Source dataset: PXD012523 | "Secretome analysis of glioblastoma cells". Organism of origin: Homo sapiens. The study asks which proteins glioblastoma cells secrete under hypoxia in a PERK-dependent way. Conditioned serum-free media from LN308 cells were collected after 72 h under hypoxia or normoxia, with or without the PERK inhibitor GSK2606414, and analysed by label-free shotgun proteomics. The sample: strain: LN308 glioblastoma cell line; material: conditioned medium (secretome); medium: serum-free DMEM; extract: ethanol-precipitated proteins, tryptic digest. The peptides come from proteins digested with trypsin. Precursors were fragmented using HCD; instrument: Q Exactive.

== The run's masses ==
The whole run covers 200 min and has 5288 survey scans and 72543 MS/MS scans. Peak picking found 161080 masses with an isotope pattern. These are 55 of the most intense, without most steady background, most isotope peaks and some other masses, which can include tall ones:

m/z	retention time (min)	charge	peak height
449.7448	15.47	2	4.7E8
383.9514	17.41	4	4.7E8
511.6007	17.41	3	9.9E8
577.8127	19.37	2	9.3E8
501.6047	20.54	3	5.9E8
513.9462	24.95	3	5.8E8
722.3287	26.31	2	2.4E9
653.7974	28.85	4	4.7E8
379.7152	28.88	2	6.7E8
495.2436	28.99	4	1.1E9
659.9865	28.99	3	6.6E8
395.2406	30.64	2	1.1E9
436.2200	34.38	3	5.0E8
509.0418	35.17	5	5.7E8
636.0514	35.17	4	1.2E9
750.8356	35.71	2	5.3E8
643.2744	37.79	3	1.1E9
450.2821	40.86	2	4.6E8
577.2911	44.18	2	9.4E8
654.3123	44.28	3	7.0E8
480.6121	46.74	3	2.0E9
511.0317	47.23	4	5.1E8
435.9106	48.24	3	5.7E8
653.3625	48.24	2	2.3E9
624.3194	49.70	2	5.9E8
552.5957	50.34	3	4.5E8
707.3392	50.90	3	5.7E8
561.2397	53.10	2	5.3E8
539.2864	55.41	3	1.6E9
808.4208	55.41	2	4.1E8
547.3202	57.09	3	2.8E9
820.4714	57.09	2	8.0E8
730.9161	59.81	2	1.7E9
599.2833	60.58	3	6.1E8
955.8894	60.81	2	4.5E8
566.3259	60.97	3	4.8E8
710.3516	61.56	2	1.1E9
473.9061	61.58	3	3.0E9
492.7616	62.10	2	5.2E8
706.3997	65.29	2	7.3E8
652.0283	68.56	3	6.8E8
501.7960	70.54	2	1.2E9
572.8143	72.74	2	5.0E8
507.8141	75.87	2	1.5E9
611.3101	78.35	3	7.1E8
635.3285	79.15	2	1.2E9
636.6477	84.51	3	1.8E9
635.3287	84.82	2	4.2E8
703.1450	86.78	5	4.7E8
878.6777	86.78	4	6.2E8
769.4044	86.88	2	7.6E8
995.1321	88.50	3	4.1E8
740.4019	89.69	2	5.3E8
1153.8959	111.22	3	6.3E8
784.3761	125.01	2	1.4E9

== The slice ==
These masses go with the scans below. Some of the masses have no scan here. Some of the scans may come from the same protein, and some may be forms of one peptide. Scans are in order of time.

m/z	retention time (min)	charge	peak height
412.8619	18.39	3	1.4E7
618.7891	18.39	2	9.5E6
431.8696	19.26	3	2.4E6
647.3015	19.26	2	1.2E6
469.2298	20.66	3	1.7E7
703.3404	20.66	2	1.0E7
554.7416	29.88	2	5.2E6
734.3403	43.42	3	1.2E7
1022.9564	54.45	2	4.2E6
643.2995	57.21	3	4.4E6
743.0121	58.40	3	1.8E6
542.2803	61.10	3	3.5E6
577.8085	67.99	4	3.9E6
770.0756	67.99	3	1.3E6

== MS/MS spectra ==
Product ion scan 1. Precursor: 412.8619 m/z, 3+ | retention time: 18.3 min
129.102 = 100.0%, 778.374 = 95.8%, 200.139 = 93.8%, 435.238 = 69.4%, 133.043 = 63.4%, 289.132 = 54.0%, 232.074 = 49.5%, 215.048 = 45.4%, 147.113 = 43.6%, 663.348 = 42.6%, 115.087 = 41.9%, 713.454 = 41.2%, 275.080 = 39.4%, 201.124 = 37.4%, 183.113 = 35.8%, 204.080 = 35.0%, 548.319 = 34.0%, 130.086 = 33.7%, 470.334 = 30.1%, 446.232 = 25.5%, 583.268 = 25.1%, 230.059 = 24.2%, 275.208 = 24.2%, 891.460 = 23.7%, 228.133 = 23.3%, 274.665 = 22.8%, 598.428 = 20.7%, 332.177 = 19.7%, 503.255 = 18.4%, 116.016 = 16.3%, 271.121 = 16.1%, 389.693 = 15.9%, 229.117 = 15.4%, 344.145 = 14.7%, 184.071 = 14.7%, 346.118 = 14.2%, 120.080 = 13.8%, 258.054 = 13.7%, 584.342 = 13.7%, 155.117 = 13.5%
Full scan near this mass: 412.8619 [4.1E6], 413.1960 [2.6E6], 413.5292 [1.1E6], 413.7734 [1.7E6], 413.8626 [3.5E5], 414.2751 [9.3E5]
Explained peaks:
147.113  y1 +K
275.208  y2 +K
435.238  y3 +C[+57.0215]
548.319  y4 +I
274.665  y4++
663.348  y5 +D
332.177  y5++
778.374  y6 +D
389.693  y6++
891.460  y7 +L
446.232  y7++
503.255  y8++ +N
583.268  y9++ +C[+57.0215]
232.074  b2 +AC[+57.0215]
346.118  b3 +N
129.102  y1-H2O
130.086  y1-NH3
204.080  a2
200.139  int(NL-CO)
201.124  int(LD-CO)
228.133  int(NL)
229.117  int(LD)
275.080  int(C[+57.0215]N)
289.132  int(C[+57.0215]K)
344.145  int(LDD)
133.043  imm(C(cam))
Suggested sequence: AC[+57.0215]NLDDIC[+57.0215]KK (very high)

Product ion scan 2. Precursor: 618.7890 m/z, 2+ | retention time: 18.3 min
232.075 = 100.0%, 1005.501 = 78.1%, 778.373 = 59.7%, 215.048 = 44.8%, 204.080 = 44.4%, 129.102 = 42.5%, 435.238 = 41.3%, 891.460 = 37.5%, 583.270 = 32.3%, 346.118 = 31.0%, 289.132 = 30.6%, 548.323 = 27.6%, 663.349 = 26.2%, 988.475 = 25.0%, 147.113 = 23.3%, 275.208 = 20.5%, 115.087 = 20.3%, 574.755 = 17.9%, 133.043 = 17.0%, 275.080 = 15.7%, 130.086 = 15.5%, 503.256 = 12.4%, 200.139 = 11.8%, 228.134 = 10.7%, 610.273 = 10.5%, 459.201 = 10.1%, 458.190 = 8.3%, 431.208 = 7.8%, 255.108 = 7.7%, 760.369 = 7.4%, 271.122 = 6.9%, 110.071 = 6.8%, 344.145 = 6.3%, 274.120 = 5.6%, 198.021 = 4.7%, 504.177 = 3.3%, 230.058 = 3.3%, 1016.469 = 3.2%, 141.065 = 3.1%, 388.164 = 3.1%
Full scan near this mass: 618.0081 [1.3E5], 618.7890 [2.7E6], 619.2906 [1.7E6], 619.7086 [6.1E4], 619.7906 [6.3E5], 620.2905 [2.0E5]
Same neutral mass as scan 1, in a different charge state and at about the same time. Recurring here: scan 1's y2, y3, y4, y5, y6, y7, y8++ and y9++.
Explained peaks:
147.113  y1 +K
275.208  y2 +K
435.238  y3 +C[+57.0215]
548.323  y4 +I
663.349  y5 +D
778.373  y6 +D
891.460  y7 +L
1005.501  y8 +N
503.256  y8++
583.270  y9++ +C[+57.0215]
232.075  b2 +AC[+57.0215]
346.118  b3 +N
459.201  b4 +L
129.102  y1-H2O
130.086  y1-NH3
760.369  y6-H2O
988.475  y8-NH3
574.755  y9-NH3++
204.080  a2
431.208  a4
610.273  prec-NH3++
200.139  int(NL-CO)
228.134  int(NL)
274.120  int(IC[+57.0215])
275.080  int(C[+57.0215]N)
289.132  int(C[+57.0215]K)
344.145  int(LDD)
388.164  int(C[+57.0215]NL)
458.190  int(NLDD)
504.177  int(DDIC[+57.0215])
133.043  imm(C(cam))
Suggested sequence: AC[+57.0215]NLDDIC[+57.0215]KK (very high)

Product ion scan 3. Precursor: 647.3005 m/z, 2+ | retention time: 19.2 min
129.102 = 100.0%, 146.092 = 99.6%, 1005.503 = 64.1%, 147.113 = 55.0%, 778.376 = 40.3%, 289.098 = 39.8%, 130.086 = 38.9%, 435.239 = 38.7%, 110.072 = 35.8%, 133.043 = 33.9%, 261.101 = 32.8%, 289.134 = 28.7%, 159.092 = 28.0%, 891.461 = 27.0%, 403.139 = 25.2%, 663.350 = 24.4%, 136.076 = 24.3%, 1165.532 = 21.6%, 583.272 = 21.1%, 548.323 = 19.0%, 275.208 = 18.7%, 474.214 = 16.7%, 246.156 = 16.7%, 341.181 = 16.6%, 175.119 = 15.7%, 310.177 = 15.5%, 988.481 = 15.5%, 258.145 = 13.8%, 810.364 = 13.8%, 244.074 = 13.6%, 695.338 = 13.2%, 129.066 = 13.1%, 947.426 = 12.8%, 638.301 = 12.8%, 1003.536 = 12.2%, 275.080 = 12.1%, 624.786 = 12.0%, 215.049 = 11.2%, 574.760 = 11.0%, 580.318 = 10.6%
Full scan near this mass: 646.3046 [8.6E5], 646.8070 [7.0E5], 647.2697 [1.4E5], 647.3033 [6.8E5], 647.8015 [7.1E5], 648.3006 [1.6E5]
Against scan 1, the neutral mass is about 57.02 Da heavier. Recurring here: scan 1's y1, y2, y3, y4, y5, y6, y7 and y9++. Shifted by that mass: that scan's b2 to 289.098, b3 to 403.139.
Explained peaks:
147.113  y1 +K
275.208  y2 +K
435.239  y3 +C[+57.0215]
548.323  y4 +I
663.350  y5 +D
778.376  y6 +D
891.461  y7 +L
1005.503  y8 +N
1165.532  y9 +C[+57.0215]
583.272  y9++
129.066  b1 +[+57.0215]-A
289.098  b2 +C[+57.0215]
403.139  b3 +N
129.102  y1-H2O
130.086  y1-NH3
988.481  y8-NH3
574.760  y9-NH3++
261.101  a2
638.301  prec-H2O++
275.080  int(C[+57.0215]N)
289.134  int(C[+57.0215]K)
133.043  imm(C(cam))
Suggested sequence: [+57.0215]-AC[+57.0215]NLDDIC[+57.0215]KK (high)

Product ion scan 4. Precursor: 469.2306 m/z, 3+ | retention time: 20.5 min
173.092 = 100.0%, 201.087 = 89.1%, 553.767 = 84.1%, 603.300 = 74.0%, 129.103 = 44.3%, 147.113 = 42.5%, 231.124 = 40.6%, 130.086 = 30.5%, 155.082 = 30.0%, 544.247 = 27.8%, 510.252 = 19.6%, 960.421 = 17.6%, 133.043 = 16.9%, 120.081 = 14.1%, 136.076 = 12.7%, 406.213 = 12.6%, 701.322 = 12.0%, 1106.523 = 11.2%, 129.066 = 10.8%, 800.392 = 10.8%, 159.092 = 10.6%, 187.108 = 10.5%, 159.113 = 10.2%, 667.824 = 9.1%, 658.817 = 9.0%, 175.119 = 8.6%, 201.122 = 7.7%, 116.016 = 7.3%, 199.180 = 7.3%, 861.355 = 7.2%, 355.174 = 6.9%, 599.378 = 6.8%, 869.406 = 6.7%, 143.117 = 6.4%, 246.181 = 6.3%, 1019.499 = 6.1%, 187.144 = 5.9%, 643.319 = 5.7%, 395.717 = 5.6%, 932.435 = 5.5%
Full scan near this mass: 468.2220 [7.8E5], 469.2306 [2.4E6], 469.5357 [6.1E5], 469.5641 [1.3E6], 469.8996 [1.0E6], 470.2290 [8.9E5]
Explained peaks:
147.113  y1 +K
246.181  y2 +V
406.213  y3 +C[+57.0215]
395.717  y6++ +RLD
1019.499  y9 +GGD
510.252  y9++
1106.523  y10 +S
553.767  y10++
603.300  y11++ +V
667.824  y12++ +E
201.087  b2 +AE
129.103  y1-H2O
130.086  y1-NH3
658.817  y12-H2O++
173.092  a2
159.113  int(VS-CO)
187.108  int(VS)
133.043  imm(C(cam))
Suggested sequence: AEVSGGDRLDC[+57.0215]VK (very high)

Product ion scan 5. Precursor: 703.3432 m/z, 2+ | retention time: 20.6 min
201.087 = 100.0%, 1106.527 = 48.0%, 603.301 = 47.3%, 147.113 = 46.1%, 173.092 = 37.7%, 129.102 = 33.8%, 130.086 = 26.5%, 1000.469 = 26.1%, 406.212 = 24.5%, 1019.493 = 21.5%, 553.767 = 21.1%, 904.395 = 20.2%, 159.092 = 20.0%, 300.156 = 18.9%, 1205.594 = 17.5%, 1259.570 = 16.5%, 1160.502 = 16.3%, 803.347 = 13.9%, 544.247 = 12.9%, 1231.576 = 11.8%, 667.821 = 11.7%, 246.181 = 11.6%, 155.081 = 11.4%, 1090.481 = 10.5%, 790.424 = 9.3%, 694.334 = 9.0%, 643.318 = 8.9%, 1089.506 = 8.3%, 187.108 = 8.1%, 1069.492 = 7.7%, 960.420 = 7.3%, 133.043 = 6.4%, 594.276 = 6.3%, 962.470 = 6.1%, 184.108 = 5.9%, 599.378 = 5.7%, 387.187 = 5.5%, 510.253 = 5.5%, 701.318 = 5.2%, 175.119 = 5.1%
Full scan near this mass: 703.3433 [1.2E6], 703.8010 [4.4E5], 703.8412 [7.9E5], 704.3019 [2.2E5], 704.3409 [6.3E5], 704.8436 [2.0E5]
Same neutral mass as scan 4, in a different charge state and at about the same time. Shared peaks include scan 4's y2, y3, y9, y9++, y10, y10++, y11++ and y12++.
Explained peaks:
147.113  y1 +K
246.181  y2 +V
406.212  y3 +C[+57.0215]
790.424  y6 +RLD
962.470  y8 +GD
1019.493  y9 +G
510.253  y9++
1106.527  y10 +S
553.767  y10++
1205.594  y11 +V
603.301  y11++
667.821  y12++ +E
201.087  b2 +AE
300.156  b3 +V
387.187  b4 +S
1000.469  b10
1160.502  b11 +C[+57.0215]
1259.570  b12 +V
129.102  y1-H2O
130.086  y1-NH3
1089.506  y10-NH3
173.092  a2
1231.576  a12
694.334  prec-H2O++
187.108  int(VS)
133.043  imm(C(cam))
Suggested sequence: AEVSGGDRLDC[+57.0215]VK (very high)

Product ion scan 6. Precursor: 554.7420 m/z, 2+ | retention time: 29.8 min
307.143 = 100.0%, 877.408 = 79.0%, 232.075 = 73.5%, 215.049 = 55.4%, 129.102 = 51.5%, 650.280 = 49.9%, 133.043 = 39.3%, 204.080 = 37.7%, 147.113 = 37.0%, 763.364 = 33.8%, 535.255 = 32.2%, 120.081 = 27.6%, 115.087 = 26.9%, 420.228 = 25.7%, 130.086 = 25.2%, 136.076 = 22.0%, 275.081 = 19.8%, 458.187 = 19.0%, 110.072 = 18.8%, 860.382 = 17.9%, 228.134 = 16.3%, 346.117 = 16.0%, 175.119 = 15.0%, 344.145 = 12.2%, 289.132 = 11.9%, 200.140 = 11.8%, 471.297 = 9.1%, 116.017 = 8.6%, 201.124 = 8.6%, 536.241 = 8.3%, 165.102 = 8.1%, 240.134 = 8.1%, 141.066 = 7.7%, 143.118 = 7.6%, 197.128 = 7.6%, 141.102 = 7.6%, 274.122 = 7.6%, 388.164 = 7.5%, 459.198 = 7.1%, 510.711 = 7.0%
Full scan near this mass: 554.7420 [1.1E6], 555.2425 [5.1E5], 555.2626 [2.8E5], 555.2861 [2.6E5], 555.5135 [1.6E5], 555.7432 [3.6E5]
Relative to scan 2, the neutral mass is about 128.09 Da lighter. Shared peaks include that scan's b2, b3, b4 and y1. Moved by the same mass: that scan's y3 to 307.143 (y2 here), y4 to 420.228 (y3 here), y5 to 535.255 (y4 here), y6 to 650.280 (y5 here), y7 to 763.364 (y6 here).
Explained peaks:
147.113  y1 +K
307.143  y2 +C[+57.0215]
420.228  y3 +I
535.255  y4 +D
650.280  y5 +D
763.364  y6 +L
877.408  y7 +N
232.075  b2 +AC[+57.0215]
346.117  b3 +N
459.198  b4 +L
129.102  y1-H2O
130.086  y1-NH3
289.132  y2-H2O
860.382  y7-NH3
510.711  y8-NH3++
204.080  a2
200.140  int(NL-CO)
228.134  int(NL)
274.122  int(IC[+57.0215])
275.081  int(C[+57.0215]N)
344.145  int(LDD)
388.164  int(C[+57.0215]NL)
458.187  int(NLDD)
133.043  imm(C(cam))
Suggested sequence: AC[+57.0215]NLDDIC[+57.0215]K (very high)

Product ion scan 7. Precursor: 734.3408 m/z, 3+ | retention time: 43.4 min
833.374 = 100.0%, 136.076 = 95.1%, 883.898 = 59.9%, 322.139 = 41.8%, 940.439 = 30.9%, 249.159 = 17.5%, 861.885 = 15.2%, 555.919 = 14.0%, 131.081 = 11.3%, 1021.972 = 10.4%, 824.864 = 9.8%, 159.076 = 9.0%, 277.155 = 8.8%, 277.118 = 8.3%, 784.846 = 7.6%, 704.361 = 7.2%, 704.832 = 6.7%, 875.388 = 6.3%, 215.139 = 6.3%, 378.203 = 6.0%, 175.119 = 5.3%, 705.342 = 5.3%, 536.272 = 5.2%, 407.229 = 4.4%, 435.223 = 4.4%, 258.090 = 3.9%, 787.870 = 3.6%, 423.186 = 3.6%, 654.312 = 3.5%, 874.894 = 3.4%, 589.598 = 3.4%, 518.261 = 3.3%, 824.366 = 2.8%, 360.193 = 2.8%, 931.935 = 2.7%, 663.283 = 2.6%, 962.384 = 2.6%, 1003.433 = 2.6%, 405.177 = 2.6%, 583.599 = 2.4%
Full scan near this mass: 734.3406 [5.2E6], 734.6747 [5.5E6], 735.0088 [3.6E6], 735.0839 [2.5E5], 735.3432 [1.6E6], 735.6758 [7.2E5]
Explained peaks:
175.119  y1 +R
704.361  y5
654.312  y11++
704.832  y12++ +T
784.846  y13++ +C[+57.0215]
833.374  y14++ +P
883.898  y15++ +T
940.439  y16++ +I
1021.972  y17++ +Y
159.076  b2 +SA
322.139  b3 +Y
435.223  b4 +I
536.272  b5 +T
1003.433  y8-NH3
824.366  y14-H2O++
824.864  y14-NH3++
874.894  y15-H2O++
875.388  y15-NH3++
931.935  y16-NH3++
518.261  b5-H2O
131.081  a2
407.229  a4
215.139  int(IT)
249.159  int(YI-CO)
258.090  int(PC[+57.0215])
277.155  int(YI)
360.193  int(YIT-H2O)
378.203  int(YIT)
136.076  imm(Y)
Suggested sequence: SAYITPC[+57.0215]TTSVSNDVC[+57.0215]NRR (very high)

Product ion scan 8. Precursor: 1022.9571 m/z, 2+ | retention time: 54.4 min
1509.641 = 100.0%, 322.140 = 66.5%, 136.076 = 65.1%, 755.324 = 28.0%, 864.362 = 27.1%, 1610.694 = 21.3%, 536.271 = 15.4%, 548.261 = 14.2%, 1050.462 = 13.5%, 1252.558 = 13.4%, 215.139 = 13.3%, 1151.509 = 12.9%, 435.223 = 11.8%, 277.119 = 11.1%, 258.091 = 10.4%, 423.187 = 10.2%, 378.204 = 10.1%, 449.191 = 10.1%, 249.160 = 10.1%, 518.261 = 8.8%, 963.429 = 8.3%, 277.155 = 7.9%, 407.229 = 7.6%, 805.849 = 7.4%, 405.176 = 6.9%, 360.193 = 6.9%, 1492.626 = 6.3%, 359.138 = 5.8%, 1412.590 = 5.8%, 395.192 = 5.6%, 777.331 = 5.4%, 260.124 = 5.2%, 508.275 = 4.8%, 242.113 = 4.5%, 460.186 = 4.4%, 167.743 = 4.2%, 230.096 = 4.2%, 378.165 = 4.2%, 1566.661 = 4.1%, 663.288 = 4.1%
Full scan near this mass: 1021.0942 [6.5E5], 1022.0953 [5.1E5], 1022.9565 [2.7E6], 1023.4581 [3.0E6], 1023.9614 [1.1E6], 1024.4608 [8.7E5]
Relative to scan 7, the neutral mass is about 156.10 Da lighter. Recurring here: that scan's b3, b4 and b5. Moved by the same mass, divided by the ion's charge: scan 7's y5 to 548.261 (y4 here), y14++ to 755.324 (y13++ here), y15++ to 805.849 (y14++ here).
Explained peaks:
449.191  y3 +C[+57.0215]NR
548.261  y4 +V
663.288  y5 +D
777.331  y6 +N
864.362  y7 +S
963.429  y8 +V
1050.462  y9 +S
1151.509  y10 +T
1252.558  y11 +T
1412.590  y12 +C[+57.0215]
1509.641  y13 +P
755.324  y13++
1610.694  y14 +T
805.849  y14++
322.140  b3 +SAY
435.223  b4 +I
536.271  b5 +T
1492.626  y13-NH3
518.261  b5-H2O
407.229  a4
508.275  a5
215.139  int(IT)
230.096  int(PC[+57.0215]-CO)
249.160  int(YI-CO)
258.091  int(PC[+57.0215])
277.155  int(YI)
359.138  int(TPC[+57.0215])
360.193  int(YIT-H2O)
378.204  int(YIT)
460.186  int(TPC[+57.0215]T)
136.076  imm(Y)
Suggested sequence: SAYITPC[+57.0215]TTSVSNDVC[+57.0215]NR (very high)

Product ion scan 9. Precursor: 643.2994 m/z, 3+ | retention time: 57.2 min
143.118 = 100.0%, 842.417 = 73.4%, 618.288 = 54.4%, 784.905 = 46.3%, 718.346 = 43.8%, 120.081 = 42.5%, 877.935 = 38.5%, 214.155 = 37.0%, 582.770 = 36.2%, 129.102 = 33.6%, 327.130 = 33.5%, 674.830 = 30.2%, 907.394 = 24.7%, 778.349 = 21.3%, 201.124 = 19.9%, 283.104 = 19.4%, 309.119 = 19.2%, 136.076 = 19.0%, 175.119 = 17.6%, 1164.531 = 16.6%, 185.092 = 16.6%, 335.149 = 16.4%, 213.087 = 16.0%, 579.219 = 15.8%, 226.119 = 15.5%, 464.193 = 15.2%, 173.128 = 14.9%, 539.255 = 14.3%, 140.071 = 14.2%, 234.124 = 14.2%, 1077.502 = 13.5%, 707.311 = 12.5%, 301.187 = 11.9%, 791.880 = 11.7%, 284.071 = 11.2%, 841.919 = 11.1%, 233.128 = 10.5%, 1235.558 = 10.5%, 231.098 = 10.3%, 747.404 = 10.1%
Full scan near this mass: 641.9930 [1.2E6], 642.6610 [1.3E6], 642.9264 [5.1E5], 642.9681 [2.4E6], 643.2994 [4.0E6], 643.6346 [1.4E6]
Explained peaks:
175.119  y1 +R
335.149  y2 +C[+57.0215]
464.193  y3 +E
579.219  y4 +D
707.311  y5 +K
778.349  y6 +A
907.394  y7 +E
1077.502  y9 +GL
539.255  y9++
1164.531  y10 +S
582.770  y10++
1235.558  y11 +A
618.288  y11++
718.346  y13++ +SL
791.880  y14++ +F
231.098  b2 +ET
213.087  b2-H2O
327.130  b3-H2O
173.128  int(SL-CO)
201.124  int(SL)
120.081  imm(F)
Suggested sequence: ETNFSLASGLEAKDEC[+57.0215]R at M+1 (very high)

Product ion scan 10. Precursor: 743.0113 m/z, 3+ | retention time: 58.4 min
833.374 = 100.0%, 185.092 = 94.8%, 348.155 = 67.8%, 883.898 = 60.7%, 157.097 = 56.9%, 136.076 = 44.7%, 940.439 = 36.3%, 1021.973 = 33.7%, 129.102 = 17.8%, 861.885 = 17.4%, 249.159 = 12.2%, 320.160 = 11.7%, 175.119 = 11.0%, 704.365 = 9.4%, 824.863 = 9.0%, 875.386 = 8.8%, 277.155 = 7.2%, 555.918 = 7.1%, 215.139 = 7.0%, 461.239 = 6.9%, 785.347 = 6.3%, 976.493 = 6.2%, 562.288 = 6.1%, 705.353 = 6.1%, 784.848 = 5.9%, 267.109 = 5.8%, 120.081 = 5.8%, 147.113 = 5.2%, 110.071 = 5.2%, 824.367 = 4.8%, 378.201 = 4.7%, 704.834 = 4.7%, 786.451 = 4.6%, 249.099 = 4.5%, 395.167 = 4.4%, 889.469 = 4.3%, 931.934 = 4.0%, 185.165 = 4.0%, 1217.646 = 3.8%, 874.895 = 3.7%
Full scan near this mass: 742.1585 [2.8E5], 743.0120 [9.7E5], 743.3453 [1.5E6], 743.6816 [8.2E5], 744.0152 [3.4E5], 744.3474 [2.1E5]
Explained peaks:
175.119  y1 +R
704.365  y5
704.834  y12++
784.848  y13++ +C[+57.0215]
833.374  y14++ +P
883.898  y15++ +T
940.439  y16++ +I
1021.973  y17++ +Y
185.092  b2 +[+26.0157]-SA
348.155  b3 +Y
461.239  b4 +I
562.288  b5 +T
824.367  y14-H2O++
824.863  y14-NH3++
874.895  y15-H2O++
875.386  y15-NH3++
931.934  y16-NH3++
157.097  a2
320.160  a3
215.139  int(IT)
249.159  int(YI-CO)
277.155  int(YI)
378.201  int(YIT)
136.076  imm(Y)
785.347  y13++ M+1
Suggested sequence: [+26.0157]-SAYITPC[+57.0215]TTSVSNDVC[+57.0215]NRR (very low)

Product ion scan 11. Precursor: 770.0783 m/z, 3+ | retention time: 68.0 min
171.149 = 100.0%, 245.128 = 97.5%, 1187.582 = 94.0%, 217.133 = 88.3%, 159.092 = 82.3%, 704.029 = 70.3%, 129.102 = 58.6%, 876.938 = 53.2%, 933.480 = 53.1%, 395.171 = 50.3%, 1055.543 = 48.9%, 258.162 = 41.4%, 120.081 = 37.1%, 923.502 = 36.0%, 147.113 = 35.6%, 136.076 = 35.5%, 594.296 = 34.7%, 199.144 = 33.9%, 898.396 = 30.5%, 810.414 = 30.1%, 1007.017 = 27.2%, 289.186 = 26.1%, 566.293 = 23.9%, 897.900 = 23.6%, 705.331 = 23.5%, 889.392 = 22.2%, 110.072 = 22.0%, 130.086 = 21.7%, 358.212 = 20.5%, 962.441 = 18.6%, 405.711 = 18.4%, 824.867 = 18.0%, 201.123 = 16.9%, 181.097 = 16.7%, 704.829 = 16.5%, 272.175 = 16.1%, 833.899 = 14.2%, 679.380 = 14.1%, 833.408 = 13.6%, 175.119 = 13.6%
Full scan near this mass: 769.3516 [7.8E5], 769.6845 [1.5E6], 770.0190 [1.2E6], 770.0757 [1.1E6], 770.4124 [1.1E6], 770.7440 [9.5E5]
Explained peaks:
147.113  y1 +K
289.186  y3 +AA
962.441  y9
1187.582  y11 +PK
594.296  y11++
876.938  y16++
933.480  y17++ +I
1007.017  y18++ +F
1055.543  y19++ +P
704.029  y19+++
199.144  b2 +VV
129.102  y1-H2O
130.086  y1-NH3
201.123  y2-NH3
171.149  a2
217.133  int(PF-CO)
245.128  int(PF)
358.212  int(PFI)
110.072  imm(H)
120.081  imm(F)
Suggested sequence: VVPFISVEHIPKGNNC[+57.0215]LDAAK (high)

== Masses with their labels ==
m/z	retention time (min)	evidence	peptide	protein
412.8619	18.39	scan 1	AC[+57.0215]NLDDIC[+57.0215]KK	GFRA1
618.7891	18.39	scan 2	AC[+57.0215]NLDDIC[+57.0215]KK	GFRA1
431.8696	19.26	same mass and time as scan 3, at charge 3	[+57.0215]-AC[+57.0215]NLDDIC[+57.0215]KK	GFRA1
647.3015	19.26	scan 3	[+57.0215]-AC[+57.0215]NLDDIC[+57.0215]KK	GFRA1
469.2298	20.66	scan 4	AEVSGGDRLDC[+57.0215]VK	GFRA1
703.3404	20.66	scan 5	AEVSGGDRLDC[+57.0215]VK	GFRA1
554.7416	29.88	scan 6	AC[+57.0215]NLDDIC[+57.0215]K	GFRA1
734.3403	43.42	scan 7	SAYITPC[+57.0215]TTSVSNDVC[+57.0215]NRR	GFRA1
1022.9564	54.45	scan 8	SAYITPC[+57.0215]TTSVSNDVC[+57.0215]NR	GFRA1
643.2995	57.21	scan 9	ETNFSLASGLEAKDEC[+57.0215]R at M+1	GFRA1
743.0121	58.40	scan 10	[+26.0157]-SAYITPC[+57.0215]TTSVSNDVC[+57.0215]NRR (only a guess)	GFRA1, if the peptide is right
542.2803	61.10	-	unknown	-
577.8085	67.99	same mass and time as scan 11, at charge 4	VVPFISVEHIPKGNNC[+57.0215]LDAAK	a variant or close relative of GFRA1
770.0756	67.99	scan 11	VVPFISVEHIPKGNNC[+57.0215]LDAAK	a variant or close relative of GFRA1

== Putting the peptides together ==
- Scans 1, 2, 3, 4, 5, 6, 7, 8, 9 and 11: 7 peptides of GDNF family receptor alpha-1 (GFRA1, P56159) or of its close relatives. Scan 10 may belong here too.